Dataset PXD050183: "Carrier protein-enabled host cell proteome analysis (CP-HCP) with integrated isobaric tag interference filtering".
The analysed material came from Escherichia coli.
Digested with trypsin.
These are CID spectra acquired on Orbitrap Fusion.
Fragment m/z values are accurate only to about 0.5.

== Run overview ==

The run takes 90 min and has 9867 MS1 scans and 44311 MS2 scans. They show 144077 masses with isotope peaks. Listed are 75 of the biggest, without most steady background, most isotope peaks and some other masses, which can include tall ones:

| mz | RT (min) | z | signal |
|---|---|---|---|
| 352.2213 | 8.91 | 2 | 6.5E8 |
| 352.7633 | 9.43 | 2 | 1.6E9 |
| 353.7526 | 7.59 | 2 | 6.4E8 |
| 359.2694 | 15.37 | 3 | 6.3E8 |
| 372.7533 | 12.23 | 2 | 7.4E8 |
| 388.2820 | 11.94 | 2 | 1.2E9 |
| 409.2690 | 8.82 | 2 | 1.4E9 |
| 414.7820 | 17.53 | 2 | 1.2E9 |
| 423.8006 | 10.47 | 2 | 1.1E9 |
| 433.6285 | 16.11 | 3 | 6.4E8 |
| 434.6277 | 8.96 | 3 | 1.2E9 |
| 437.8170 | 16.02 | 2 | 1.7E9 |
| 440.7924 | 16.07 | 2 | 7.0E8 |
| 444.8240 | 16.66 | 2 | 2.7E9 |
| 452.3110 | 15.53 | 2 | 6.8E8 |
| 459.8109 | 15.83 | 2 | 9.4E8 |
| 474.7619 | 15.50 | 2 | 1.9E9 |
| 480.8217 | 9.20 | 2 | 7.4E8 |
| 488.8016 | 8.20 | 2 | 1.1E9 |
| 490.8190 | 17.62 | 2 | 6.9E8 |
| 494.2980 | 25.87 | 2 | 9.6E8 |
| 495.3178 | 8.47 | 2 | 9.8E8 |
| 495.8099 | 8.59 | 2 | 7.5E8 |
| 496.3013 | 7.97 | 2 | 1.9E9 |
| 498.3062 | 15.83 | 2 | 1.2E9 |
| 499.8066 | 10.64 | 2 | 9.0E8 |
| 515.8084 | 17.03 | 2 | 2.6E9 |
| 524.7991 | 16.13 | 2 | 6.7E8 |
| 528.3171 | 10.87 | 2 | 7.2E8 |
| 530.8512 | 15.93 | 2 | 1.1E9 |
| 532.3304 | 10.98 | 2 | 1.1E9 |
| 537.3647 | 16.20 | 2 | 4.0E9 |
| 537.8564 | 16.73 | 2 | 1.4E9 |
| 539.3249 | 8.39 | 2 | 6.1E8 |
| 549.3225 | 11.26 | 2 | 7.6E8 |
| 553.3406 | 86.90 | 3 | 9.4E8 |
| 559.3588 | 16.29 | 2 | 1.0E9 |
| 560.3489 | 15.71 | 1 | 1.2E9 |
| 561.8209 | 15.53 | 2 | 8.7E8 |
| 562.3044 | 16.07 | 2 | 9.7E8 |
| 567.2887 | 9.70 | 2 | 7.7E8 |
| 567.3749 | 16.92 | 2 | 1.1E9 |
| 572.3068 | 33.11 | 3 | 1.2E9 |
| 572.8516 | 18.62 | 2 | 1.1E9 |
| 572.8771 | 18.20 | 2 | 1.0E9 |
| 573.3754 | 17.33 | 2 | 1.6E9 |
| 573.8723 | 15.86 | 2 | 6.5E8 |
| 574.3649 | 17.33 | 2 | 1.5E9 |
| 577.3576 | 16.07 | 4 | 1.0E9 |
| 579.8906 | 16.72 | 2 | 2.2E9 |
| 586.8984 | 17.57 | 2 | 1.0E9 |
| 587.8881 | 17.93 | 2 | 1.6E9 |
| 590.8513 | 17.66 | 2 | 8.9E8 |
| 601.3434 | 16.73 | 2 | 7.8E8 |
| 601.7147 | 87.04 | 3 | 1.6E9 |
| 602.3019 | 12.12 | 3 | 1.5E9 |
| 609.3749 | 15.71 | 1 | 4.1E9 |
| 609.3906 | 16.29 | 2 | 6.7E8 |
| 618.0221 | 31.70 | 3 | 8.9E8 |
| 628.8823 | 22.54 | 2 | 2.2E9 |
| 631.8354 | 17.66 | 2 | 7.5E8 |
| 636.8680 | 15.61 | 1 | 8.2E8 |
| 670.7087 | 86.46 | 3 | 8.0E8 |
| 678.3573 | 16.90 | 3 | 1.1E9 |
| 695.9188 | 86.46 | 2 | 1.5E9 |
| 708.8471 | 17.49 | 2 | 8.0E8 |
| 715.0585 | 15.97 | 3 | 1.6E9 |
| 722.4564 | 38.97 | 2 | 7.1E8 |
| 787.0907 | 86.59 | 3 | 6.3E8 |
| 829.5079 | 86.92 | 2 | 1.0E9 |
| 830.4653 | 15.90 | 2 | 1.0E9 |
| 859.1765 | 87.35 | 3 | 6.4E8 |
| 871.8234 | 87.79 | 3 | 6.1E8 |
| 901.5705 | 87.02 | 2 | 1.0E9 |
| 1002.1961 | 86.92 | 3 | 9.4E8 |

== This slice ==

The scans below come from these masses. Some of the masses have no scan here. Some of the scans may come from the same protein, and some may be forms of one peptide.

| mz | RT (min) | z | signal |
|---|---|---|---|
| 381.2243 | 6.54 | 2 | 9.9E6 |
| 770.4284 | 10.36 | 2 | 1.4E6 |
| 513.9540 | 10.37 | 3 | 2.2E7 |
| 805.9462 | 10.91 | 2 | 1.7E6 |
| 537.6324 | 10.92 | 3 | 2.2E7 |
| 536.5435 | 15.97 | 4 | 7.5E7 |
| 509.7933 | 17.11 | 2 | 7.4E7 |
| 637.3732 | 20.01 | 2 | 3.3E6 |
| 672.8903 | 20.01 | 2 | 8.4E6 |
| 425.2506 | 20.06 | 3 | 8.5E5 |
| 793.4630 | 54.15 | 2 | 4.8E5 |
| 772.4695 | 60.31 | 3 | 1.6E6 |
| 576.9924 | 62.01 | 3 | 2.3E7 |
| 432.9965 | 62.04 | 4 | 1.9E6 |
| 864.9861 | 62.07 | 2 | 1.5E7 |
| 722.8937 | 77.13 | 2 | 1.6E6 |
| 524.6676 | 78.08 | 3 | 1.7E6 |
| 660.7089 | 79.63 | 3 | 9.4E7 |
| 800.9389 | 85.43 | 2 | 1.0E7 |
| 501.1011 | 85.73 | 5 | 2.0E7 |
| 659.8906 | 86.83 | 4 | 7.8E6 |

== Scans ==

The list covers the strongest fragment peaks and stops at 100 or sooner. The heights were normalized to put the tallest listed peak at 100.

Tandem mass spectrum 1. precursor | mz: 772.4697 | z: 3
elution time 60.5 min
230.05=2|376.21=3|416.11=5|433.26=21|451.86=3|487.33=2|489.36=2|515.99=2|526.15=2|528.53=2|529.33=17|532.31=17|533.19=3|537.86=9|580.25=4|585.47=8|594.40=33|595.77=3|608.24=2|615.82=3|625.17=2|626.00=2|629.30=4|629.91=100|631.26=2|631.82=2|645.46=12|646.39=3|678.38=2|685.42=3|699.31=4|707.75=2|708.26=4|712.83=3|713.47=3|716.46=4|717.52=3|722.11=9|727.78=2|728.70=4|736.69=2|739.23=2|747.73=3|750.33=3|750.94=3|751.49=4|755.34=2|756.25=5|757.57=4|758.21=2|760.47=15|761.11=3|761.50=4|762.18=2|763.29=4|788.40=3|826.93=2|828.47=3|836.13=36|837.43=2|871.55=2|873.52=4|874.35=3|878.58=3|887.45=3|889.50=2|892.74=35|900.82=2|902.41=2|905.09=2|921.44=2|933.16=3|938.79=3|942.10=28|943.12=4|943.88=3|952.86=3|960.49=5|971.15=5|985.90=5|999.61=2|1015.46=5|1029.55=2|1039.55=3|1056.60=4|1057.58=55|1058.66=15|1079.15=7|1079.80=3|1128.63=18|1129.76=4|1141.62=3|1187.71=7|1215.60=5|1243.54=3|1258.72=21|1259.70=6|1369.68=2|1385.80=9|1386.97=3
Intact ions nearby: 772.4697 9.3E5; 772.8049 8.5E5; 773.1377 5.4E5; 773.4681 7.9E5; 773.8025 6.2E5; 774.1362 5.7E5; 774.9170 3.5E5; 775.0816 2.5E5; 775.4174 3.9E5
Assignment: [+229.1629]-K[+229.1629]EGEATLAPSLDLVGK[+229.1629] (prob. 99%)
Peak identities:
y1: 376.21
y2: 433.26
y8++: 529.33
y3: 532.31
y3 13C: 533.19
b6++: 537.86
b7++: 594.40
b8++: 629.91
y4: 645.46
y4 13C: 646.39
b9++: 678.38
b2: 716.46
b10++: 722.11
y5: 760.47
b12++: 836.13
y6: 873.52
b13++: 892.74
b4: 902.41
b14++: 942.10
y7: 960.49
b6-H2O: 1056.60
y8: 1057.58
y8 13C: 1058.66
y9: 1128.63
y9 13C: 1129.76
b7: 1187.71
b8: 1258.72
b8 13C: 1259.70

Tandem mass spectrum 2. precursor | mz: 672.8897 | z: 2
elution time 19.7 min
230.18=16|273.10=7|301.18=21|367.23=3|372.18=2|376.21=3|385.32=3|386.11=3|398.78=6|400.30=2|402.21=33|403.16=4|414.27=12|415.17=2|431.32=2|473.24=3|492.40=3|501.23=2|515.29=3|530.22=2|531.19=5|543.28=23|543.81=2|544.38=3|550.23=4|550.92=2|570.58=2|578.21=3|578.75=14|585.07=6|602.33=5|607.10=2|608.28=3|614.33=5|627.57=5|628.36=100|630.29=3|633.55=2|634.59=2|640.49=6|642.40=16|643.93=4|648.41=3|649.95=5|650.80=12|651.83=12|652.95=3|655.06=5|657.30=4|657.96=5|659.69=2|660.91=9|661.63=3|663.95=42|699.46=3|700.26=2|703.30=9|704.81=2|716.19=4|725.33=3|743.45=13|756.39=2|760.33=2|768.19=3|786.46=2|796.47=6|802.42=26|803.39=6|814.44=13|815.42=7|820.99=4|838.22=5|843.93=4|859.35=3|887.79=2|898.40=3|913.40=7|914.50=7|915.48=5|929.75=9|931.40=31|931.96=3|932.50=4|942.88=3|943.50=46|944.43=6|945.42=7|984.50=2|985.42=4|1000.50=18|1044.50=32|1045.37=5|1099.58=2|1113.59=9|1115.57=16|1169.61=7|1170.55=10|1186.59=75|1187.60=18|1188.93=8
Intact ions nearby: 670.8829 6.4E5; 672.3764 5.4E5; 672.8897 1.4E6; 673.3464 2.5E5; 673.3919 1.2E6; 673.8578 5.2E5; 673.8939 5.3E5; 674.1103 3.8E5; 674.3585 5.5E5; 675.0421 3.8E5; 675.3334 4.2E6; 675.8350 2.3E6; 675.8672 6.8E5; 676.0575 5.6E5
Assignment: [+229.1629]-AIEVTAEGIGR (prob. 99%)
Peak identities:
a1: 273.10
b1: 301.18
y4: 402.21
y4 13C: 403.16
b2: 414.27
b2 13C: 415.17
a3: 515.29
y5: 531.19
b3: 543.28
y6: 602.33
a4: 614.33
b4: 642.40
precursor-H2O++: 663.95
y7: 703.30
b5-H2O: 725.33
b5: 743.45
a6: 786.46
b6-H2O: 796.47
y8: 802.42
y8 13C: 803.39
b6: 814.44
b6 13C: 815.42
y9-H2O: 913.40
y9: 931.40
b7: 943.50
b7 13C: 944.43
b8: 1000.50
y10: 1044.50
y10 13C: 1045.37
b9: 1113.59
b10: 1170.55

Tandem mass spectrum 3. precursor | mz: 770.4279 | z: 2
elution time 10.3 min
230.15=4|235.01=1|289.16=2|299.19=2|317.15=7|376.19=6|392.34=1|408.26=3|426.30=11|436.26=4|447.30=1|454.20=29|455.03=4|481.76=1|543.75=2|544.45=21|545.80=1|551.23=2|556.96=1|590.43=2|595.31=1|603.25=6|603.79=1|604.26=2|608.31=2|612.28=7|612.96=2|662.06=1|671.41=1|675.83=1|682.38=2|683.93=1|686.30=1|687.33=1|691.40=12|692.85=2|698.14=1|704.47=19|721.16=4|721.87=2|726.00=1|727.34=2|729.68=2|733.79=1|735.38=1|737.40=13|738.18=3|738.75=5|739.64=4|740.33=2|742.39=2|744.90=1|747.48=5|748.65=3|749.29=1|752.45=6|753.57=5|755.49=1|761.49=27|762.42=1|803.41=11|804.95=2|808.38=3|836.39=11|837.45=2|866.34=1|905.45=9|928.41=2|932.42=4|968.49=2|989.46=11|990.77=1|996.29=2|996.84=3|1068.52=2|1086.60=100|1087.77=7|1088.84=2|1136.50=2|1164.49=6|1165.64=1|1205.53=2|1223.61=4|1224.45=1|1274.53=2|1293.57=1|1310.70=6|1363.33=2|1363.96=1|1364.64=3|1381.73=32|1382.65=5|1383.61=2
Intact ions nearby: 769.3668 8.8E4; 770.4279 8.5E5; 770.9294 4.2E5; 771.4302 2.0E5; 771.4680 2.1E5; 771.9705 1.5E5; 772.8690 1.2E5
Assignment: [+229.1629]-SHPGEVC[+57.0215]PAK[+229.1629] (prob. 99%)
Peak identities:
a1: 289.16
b1: 317.15
y1: 376.19
a2: 426.30
b2-H2O: 436.26
b2: 454.20
b2 13C: 455.03
y8++: 543.75
y3: 544.45
y9-H2O++: 603.25
y9++: 612.28
y4: 704.47
b5: 737.40
precursor-H2O++: 761.49
y5: 803.41
a6: 808.38
b6: 836.39
b6 13C: 837.45
y6: 932.42
y7: 989.46
b7: 996.29
y8: 1086.60
y8 13C: 1087.77
a9: 1136.50
b9: 1164.49
b9 13C: 1165.64
y9: 1223.61
y9 13C: 1224.45

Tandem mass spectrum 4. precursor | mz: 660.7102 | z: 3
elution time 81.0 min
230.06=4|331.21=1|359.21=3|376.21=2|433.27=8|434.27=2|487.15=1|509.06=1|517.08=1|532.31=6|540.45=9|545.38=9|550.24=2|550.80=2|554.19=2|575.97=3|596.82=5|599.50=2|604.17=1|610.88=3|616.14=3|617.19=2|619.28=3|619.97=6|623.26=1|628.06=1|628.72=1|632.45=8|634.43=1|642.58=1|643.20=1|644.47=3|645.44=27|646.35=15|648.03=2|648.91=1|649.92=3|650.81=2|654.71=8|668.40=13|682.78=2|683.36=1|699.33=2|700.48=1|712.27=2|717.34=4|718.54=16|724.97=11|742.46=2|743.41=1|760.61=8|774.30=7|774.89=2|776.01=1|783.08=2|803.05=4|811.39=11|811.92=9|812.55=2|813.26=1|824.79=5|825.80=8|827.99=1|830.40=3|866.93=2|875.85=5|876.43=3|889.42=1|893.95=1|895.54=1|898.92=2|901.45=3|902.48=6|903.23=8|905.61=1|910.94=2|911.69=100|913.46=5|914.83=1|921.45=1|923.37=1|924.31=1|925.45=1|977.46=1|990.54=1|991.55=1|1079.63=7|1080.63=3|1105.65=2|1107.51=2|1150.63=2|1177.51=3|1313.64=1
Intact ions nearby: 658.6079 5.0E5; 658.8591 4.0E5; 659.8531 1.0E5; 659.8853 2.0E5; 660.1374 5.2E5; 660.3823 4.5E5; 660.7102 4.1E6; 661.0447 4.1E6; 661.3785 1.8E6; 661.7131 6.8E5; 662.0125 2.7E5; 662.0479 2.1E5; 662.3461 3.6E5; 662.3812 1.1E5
Compared with scan 1, this peptide measures about 335.28 Da lighter. The peaks in common include that scan's y1, y2, y3 and y4. Shifted by that mass, divided by the ion's charge: that scan's b12++ to 668.40 (b11++ here), b13++ to 724.97 (b12++ here).
Assignment: [+229.1629]-EGEATLAPSLDLVGK[+229.1629] with a sodium ion in place of a proton (+21.982 Da) (unlocalised) (prob. 90%)
Peak identities:
y1: 376.21
y2: 433.27
y2 13C: 434.27
y3: 532.31
y8++: 540.45
b3: 545.38
y9++: 575.97
y10++: 632.45
y4: 645.44
y4 13C: 646.35
precursor-H2O+++: 654.71
b11++: 668.40
b5: 717.34
y12++: 718.54
b12++: 724.97
y14++: 811.39
b6: 830.40
b7: 901.45
y8: 1079.63
y8 13C: 1080.63
y9: 1150.63

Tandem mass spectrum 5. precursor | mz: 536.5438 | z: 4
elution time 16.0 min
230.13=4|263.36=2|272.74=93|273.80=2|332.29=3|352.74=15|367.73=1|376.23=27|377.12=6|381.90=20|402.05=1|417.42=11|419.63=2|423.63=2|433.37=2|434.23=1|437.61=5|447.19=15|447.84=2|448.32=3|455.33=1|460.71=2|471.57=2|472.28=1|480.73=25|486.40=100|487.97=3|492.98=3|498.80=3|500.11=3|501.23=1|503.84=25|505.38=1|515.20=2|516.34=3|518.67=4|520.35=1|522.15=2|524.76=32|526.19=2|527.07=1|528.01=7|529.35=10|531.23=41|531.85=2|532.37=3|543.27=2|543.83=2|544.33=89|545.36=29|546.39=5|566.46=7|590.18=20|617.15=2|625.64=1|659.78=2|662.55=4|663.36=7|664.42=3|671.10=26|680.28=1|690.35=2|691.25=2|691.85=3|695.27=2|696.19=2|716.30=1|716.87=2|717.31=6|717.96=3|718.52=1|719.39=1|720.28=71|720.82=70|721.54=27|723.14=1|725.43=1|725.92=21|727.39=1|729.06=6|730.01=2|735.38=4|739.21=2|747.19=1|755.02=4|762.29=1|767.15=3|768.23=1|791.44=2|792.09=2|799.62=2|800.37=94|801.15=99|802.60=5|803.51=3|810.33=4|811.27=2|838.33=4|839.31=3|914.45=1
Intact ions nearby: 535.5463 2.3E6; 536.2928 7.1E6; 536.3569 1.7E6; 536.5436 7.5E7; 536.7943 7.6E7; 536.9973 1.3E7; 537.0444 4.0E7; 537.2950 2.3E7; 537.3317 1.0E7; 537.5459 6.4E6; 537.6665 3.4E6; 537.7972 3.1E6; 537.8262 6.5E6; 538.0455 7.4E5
Assignment: [+229.1629]-AAQYVASHPGEVC[+57.0215]PAK[+229.1629] (prob. 99%)
Peak identities:
y3++: 272.74
y4++: 352.74
y1: 376.23
y1 13C: 377.12
b5++: 381.90
b6++: 417.42
y2: 447.19
b8++: 529.35
y3: 544.33
y3 13C: 545.36
b4: 663.36
b4 13C: 664.42
b11++: 671.10
b12++: 720.28
b13++: 800.37

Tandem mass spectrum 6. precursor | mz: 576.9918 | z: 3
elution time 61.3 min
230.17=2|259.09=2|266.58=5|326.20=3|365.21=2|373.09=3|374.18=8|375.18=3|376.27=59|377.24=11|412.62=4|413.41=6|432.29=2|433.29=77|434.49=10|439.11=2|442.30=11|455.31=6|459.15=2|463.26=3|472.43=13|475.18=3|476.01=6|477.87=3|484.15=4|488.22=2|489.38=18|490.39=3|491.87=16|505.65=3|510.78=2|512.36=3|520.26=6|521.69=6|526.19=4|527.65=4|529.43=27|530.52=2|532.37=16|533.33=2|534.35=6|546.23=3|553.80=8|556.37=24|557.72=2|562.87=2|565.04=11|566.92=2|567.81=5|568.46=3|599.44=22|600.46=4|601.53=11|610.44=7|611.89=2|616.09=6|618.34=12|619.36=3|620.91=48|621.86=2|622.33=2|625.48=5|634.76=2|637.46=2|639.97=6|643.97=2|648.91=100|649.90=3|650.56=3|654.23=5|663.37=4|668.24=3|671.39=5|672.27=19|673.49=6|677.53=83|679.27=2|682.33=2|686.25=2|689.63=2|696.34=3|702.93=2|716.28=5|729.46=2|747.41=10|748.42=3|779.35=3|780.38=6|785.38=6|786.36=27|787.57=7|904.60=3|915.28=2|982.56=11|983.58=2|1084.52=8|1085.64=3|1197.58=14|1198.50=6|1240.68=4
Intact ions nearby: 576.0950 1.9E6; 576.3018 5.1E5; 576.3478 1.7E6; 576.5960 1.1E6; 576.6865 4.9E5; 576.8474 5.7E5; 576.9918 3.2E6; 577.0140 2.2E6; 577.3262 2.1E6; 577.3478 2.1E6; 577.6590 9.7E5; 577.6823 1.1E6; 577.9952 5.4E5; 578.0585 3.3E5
Relative to scan 4, this peptide measures about 251.16 Da lighter. Recurring here: that scan's y1, y2 and y3. Shifted by that mass, divided by the ion's charge: scan 4's b12++ to 599.44.
Assignment: EGEATLAPSLDLVGK[+229.1629] (prob. 99%)
Peak identities:
y1: 376.27
y1 13C: 377.24
y2: 433.29
y2 13C: 434.49
b5: 488.22
y8++: 529.43
y3: 532.37
y3 13C: 533.33
y9++: 565.04
b12++: 599.44
y10++: 620.91
b13++: 648.91
b7: 672.27
b14++: 677.53
b11: 1084.52
b11 13C: 1085.64
b12: 1197.58
b12 13C: 1198.50

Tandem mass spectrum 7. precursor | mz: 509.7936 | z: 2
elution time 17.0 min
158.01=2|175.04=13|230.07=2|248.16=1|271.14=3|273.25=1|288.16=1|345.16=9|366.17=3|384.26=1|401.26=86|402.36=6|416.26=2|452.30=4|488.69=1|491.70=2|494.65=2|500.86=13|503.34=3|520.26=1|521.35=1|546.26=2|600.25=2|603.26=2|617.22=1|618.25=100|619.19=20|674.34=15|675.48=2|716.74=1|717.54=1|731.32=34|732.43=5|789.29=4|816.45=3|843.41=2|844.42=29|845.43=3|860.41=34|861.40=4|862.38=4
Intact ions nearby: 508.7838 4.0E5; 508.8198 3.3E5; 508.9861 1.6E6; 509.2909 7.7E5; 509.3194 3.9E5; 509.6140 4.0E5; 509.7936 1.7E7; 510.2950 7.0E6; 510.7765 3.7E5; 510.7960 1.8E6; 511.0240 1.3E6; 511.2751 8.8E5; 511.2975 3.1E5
Assignment: [+229.1629]-DASDLLR (prob. 99%)
Peak identities:
y1-NH3: 158.01
y1: 175.04
y2-NH3: 271.14
y2: 288.16
b1: 345.16
y3: 401.26
y3 13C: 402.36
b2: 416.26
precursor-H2O++: 500.86
b3: 503.34
b4-H2O: 600.25
b4: 618.25
b4 13C: 619.19
y6: 674.34
y6 13C: 675.48
b5: 731.32
b5 13C: 732.43
a6: 816.45
b6: 844.42
b6 13C: 845.43

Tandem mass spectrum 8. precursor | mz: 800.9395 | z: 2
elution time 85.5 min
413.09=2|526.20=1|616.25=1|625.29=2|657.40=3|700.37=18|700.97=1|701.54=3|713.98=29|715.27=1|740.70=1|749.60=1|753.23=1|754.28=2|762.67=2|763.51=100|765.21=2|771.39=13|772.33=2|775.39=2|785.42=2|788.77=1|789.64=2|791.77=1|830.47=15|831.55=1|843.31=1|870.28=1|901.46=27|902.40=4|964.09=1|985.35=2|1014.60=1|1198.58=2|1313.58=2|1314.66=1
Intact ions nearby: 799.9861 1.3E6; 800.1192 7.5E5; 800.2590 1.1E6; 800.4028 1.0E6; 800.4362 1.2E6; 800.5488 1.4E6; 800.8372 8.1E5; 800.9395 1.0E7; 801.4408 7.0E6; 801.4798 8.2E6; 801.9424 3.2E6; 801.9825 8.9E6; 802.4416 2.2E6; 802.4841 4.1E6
Against scan 4, this peptide measures about 379.24 Da lighter. Recurring here: that scan's b6 and b7. Shifted by that mass: scan 4's y8 to 700.37 (y7 here), y9 to 771.39 (y8 here).
Assignment: [+229.1629]-EGEATLAPSLDLVG (prob. 90%)
Peak identities:
y7: 700.37
y8: 771.39
y8 13C: 772.33
b6: 830.47
b6 13C: 831.55
b7: 901.46
b7 13C: 902.40
b10: 1198.58
b11: 1313.58
b11 13C: 1314.66

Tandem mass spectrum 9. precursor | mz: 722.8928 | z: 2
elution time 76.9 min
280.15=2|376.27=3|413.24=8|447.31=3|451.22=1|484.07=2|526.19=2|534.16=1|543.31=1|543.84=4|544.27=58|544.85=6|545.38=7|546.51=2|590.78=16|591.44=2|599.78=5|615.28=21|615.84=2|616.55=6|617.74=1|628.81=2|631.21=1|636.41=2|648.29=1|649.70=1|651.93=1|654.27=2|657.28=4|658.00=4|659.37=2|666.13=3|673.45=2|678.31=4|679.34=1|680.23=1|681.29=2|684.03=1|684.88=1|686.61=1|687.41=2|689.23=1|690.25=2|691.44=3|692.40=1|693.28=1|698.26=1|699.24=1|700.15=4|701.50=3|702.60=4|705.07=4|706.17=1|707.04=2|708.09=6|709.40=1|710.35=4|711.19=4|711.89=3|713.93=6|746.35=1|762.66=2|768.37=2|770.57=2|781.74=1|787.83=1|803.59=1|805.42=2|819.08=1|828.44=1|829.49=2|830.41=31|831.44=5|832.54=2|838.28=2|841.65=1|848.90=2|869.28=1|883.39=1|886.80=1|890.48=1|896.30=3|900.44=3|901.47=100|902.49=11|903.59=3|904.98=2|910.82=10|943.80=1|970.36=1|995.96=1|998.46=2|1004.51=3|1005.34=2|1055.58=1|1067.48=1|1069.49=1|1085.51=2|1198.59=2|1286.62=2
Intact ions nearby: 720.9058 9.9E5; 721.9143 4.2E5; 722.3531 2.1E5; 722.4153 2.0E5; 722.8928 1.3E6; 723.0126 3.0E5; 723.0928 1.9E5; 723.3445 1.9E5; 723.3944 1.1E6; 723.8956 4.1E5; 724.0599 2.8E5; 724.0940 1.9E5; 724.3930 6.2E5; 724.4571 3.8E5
Relative to scan 8, the neutral mass is about 156.09 Da lighter. The peaks in common include that scan's b6 and b7. Moved by the same mass: that scan's y7 to 544.27 (y5 here), y8 to 615.28 (y6 here).
Assignment: [+229.1629]-EGEATLAPSLDL (prob. 99%)
Peak identities:
y4: 447.31
y5-H2O: 526.19
y5: 544.27
y6: 615.28
y7-H2O: 710.35
precursor-H2O++: 713.93
b6: 830.41
b6 13C: 831.44
y9: 900.44
b7: 901.47
b7 13C: 902.49

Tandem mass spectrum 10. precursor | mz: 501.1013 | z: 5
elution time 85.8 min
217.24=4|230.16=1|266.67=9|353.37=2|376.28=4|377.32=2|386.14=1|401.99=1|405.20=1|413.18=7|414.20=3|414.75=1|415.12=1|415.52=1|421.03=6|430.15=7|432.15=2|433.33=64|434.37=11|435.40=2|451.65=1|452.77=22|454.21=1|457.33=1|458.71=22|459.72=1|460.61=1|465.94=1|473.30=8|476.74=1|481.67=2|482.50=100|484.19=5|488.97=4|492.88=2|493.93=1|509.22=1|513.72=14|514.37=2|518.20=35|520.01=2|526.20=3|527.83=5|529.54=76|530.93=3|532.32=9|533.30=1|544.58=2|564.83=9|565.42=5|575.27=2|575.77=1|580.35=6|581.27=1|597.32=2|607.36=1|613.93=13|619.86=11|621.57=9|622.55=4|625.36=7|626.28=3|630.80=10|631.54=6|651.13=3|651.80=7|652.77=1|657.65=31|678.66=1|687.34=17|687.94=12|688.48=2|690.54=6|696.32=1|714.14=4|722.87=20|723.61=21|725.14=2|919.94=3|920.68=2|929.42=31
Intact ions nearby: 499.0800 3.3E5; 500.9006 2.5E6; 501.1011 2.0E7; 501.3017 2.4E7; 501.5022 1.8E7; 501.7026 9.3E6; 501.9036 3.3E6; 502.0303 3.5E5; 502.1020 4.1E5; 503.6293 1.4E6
Relative to scan 1, this peptide measures about 186.08 Da heavier. Shared peaks include that scan's y1, y2, y3 and y8++. Moved by the same mass, divided by the ion's charge: that scan's b6++ to 630.80 (b7++ here), b7++ to 687.34 (b8++ here), b8++ to 722.87 (b9++ here), b12++ to 929.42 (b13++ here).
Assignment: [+229.1629]-WK[+229.1629]EGEATLAPSLDLVGK[+229.1629] (prob. 99%)
Peak identities:
y3++: 266.67
y1: 376.28
y2: 433.33
y2 13C: 434.37
y3-H2O: 514.37
y8++: 529.54
y3: 532.32
y3 13C: 533.30
y9++: 564.83
b6++: 580.35
y10++: 621.57
b7++: 630.80
b8++: 687.34
b9++: 722.87
b13++: 929.42

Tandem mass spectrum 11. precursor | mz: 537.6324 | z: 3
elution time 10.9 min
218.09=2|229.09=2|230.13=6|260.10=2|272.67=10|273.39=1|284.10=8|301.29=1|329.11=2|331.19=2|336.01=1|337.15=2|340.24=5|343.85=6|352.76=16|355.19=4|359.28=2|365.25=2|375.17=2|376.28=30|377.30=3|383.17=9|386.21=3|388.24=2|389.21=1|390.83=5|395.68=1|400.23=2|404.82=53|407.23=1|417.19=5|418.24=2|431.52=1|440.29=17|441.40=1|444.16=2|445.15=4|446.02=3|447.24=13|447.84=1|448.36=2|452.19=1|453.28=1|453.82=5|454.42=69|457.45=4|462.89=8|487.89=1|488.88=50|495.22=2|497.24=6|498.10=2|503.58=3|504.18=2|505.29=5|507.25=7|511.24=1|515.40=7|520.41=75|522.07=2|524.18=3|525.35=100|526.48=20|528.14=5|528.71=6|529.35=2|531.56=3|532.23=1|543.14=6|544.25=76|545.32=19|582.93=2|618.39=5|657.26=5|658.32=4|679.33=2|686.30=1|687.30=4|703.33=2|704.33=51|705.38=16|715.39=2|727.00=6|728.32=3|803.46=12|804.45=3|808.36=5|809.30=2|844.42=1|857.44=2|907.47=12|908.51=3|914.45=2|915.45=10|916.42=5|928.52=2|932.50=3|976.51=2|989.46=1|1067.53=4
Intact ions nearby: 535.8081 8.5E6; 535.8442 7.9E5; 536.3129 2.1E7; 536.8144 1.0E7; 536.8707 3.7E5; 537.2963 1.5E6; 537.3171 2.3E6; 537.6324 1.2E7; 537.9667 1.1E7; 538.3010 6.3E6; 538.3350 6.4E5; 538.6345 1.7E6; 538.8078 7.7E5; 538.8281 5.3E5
Against scan 3, the neutral mass is about 71.03 Da heavier. Recurring here: scan 3's y1, y4, y5 and y6. Shifted by that mass: that scan's b1 to 388.24 (b2 here), b2 to 525.35 (b3 here), b5 to 808.36 (b6 here), b6 to 907.47 (b7 here), b7 to 1067.53 (b8 here).
Assignment: [+229.1629]-ASHPGEVC[+57.0215]PAK[+229.1629] (prob. 99%)
Peak identities:
y3++: 272.67
b5++: 340.24
y4++: 352.76
y1: 376.28
y1 13C: 377.30
b2: 388.24
b6++: 404.82
y2: 447.24
b7++: 454.42
a3: 497.24
b3-H2O: 507.25
b3: 525.35
b3 13C: 526.48
y3 or y8++: 544.25
b9++: 582.93
b10++: 618.39
y4: 704.33
y4 13C: 705.38
y5: 803.46
y5 13C: 804.45
b6: 808.36
b6 13C: 809.30
b7: 907.47
b7 13C: 908.51
y6-NH3: 915.45
y6-NH3 13C: 916.42
y6: 932.50
b8: 1067.53

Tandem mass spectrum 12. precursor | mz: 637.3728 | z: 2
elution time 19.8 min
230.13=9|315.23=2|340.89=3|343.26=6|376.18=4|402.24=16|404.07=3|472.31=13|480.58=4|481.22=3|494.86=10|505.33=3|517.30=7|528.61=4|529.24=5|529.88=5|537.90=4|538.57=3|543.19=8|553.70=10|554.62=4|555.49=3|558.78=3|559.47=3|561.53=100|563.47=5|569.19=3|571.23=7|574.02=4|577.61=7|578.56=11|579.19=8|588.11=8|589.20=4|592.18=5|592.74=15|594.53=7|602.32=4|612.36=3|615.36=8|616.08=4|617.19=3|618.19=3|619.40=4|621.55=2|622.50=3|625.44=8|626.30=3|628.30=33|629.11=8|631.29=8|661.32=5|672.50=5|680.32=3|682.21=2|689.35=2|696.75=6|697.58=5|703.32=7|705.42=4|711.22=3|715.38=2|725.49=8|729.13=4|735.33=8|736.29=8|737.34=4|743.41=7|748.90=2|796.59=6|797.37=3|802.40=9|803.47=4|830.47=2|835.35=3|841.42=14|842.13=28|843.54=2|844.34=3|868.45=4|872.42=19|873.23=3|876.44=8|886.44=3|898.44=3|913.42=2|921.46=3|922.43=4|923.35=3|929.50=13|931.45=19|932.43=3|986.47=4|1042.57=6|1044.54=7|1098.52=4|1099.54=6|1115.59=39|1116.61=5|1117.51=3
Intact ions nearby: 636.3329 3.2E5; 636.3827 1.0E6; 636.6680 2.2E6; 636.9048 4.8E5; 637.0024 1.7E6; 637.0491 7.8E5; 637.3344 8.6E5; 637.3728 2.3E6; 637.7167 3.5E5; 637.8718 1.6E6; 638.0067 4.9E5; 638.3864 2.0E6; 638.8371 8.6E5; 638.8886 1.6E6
Compared with scan 2, this peptide measures about 71.03 Da lighter. The two peak together, so the shorter may have broken off the longer in the ion source. Recurring here: scan 2's y4, y6, y7, y8 and y9. Shifted by that mass: that scan's b2 to 343.26 (b1 here), b3 to 472.31 (b2 here), b6 to 743.41 (b5 here), b7 to 872.42 (b6 here), b8 to 929.50 (b7 here).
Assignment: [+229.1629]-IEVTAEGIGR (prob. 99%)
Peak identities:
a1: 315.23
b1: 343.26
y4: 402.24
b2: 472.31
y6: 602.32
precursor-H2O++: 628.30
y7: 703.32
b5-H2O: 725.49
b5: 743.41
y8: 802.40
y8 13C: 803.47
b6: 872.42
b6 13C: 873.23
y9-H2O: 913.42
b7: 929.50
y9: 931.45
y9 13C: 932.43
b8: 1042.57
b9: 1099.54

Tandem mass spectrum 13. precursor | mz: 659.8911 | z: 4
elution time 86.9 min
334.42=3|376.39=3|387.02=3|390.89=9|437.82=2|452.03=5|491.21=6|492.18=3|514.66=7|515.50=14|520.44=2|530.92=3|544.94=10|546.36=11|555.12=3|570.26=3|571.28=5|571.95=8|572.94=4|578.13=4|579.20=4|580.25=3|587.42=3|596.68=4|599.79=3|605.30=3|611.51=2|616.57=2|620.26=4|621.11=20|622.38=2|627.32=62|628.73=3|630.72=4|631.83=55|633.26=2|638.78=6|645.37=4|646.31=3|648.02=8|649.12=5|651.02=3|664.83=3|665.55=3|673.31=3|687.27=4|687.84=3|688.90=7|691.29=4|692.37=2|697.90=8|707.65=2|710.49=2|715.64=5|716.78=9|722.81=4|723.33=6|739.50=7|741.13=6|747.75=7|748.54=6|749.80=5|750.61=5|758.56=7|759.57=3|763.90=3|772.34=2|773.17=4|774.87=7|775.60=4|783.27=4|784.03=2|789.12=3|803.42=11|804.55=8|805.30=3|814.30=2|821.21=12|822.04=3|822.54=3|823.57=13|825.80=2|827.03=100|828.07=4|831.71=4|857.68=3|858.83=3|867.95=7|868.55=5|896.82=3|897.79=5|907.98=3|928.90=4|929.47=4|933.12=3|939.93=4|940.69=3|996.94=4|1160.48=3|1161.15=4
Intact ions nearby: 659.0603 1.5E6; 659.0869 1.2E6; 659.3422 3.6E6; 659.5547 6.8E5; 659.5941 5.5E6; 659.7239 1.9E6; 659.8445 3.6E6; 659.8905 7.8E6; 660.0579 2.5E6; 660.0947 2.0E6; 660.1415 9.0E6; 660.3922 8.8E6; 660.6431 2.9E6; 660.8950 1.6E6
Assignment: [+229.1629]-WK[+229.1629]EGEATLAPSLDLVGK[+229.1629]I and a sodium ion in place of a proton (+21.982 Da), position not fixed by the fragments (prob. 40%)
Peak identities:
b5++: 544.94
y3: 546.36
y4-H2O: 627.32
y4: 645.37
y5: 758.56
y5 13C: 759.57

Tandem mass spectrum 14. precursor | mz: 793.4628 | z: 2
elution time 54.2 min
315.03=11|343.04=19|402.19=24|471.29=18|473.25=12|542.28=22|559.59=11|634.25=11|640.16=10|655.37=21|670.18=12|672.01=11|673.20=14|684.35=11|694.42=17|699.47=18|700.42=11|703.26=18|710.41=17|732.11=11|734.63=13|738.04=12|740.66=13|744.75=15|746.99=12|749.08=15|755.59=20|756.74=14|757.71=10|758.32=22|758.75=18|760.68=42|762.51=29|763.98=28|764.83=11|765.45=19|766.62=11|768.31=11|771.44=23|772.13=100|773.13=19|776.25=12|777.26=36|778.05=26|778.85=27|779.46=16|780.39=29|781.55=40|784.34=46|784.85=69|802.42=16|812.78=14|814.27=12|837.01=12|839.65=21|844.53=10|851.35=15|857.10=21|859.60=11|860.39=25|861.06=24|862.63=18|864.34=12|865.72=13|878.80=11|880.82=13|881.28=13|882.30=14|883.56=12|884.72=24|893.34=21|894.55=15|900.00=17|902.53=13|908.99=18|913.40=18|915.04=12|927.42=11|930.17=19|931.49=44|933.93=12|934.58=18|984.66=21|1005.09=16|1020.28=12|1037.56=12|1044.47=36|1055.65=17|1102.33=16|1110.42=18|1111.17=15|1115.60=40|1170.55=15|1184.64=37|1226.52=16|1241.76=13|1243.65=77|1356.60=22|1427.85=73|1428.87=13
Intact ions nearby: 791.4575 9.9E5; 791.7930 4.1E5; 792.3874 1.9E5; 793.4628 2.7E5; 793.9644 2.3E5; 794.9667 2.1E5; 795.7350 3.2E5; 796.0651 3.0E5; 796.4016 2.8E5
Against scan 2, this peptide measures about 241.15 Da heavier. Recurring here: that scan's y4, y7, y8, y9 and y10. Moved by the same mass: that scan's b1 to 542.28 (b3 here), b2 to 655.37 (b4 here), b4 to 883.56 (b6 here), b5 to 984.66 (b7 here), b6 to 1055.65 (b8 here).
Assignment: [+229.1629]-IQAIEVTAEGIGR (prob. 99%)
Peak identities:
y4: 402.19
b2: 471.29
b3: 542.28
b4: 655.37
y7: 703.26
precursor-H2O++: 784.85
y8: 802.42
b6: 883.56
y9-H2O: 913.40
y9: 931.49
b7: 984.66
b8-H2O: 1037.56
y10: 1044.47
b8: 1055.65
y11: 1115.60
b9: 1184.64
b10: 1241.76
y12: 1243.65

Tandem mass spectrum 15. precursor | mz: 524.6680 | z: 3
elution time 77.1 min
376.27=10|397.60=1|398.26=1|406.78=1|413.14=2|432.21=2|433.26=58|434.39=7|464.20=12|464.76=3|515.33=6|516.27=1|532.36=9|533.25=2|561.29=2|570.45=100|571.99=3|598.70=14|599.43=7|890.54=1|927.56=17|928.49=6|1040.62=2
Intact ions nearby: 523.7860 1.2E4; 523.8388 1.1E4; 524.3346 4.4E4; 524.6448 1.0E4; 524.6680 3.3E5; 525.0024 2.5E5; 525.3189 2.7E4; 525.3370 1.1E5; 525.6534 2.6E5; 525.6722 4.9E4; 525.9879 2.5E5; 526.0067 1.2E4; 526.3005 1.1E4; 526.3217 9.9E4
Relative to scan 6, the neutral mass is about 156.97 Da lighter. The peaks in common include scan 6's y1, y2 and y3. Shifted by that mass, divided by the ion's charge: scan 6's b11 to 927.56 (b7 here), b12 to 1040.62 (b8 here), b13++ to 570.45 (b9++ here), b14++ to 598.70 (b10++ here).
Assignment: [+229.1629]-TLAPSLDLVGK[+229.1629] (prob. 99%)
Peak identities:
y1: 376.27
y2: 433.26
y2 13C: 434.39
b7++: 464.20
y3: 532.36
y3 13C: 533.25
b9-H2O++: 561.29
b9++: 570.45
b10++: 598.70
b7: 927.56
b7 13C: 928.49
b8: 1040.62

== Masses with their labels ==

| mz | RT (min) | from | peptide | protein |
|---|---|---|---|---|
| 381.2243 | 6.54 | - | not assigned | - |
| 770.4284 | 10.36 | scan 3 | [+229.1629]-SHPGEVC[+57.0215]PAK[+229.1629] | ahpC |
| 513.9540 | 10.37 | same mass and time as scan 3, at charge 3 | [+229.1629]-SHPGEVC[+57.0215]PAK[+229.1629] | ahpC |
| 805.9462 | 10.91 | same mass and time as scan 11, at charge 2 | [+229.1629]-ASHPGEVC[+57.0215]PAK[+229.1629] | ahpC |
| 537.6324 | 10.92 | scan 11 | [+229.1629]-ASHPGEVC[+57.0215]PAK[+229.1629] | ahpC |
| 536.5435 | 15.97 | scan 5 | [+229.1629]-AAQYVASHPGEVC[+57.0215]PAK[+229.1629] | ahpC |
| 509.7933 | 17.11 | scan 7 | [+229.1629]-DASDLLR | ahpC |
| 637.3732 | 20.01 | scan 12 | [+229.1629]-IEVTAEGIGR | ahpC |
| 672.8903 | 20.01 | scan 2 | [+229.1629]-AIEVTAEGIGR | ahpC |
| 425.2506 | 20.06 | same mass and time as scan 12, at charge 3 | [+229.1629]-IEVTAEGIGR | ahpC |
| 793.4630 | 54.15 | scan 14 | [+229.1629]-IQAIEVTAEGIGR | ahpC |
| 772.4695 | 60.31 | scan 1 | [+229.1629]-K[+229.1629]EGEATLAPSLDLVGK[+229.1629] | ahpC |
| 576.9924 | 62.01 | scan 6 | EGEATLAPSLDLVGK[+229.1629] | ahpC |
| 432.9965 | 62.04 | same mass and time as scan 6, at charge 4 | EGEATLAPSLDLVGK[+229.1629] | ahpC |
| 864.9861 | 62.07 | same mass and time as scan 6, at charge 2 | EGEATLAPSLDLVGK[+229.1629] | ahpC |
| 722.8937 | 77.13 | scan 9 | [+229.1629]-EGEATLAPSLDL | ahpC |
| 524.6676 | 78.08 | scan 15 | [+229.1629]-TLAPSLDLVGK[+229.1629] | ahpC |
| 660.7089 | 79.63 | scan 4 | [+229.1629]-EGEATLAPSLDLVGK[+229.1629] and a sodium ion in place of a proton (+21.982 Da), position not fixed by the fragments | ahpC |
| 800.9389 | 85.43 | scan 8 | [+229.1629]-EGEATLAPSLDLVG | ahpC |
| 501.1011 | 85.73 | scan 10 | [+229.1629]-WK[+229.1629]EGEATLAPSLDLVGK[+229.1629] | ahpC |
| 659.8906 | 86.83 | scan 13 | [+229.1629]-WK[+229.1629]EGEATLAPSLDLVGK[+229.1629]I with a sodium ion in place of a proton (+21.982 Da); the site is not settled (only a guess) | ahpC, if the peptide is right |

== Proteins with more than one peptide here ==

- Scans 1, 2, 3, 4, 5, 6, 7, 8, 9, 10, 11, 12, 14 and 15: 13 peptides of Alkyl hydroperoxide reductase C (ahpC, P0AE10). These scans cover residues 131-150 and 154-186 of its 187 residues. Scan 13 may belong here too.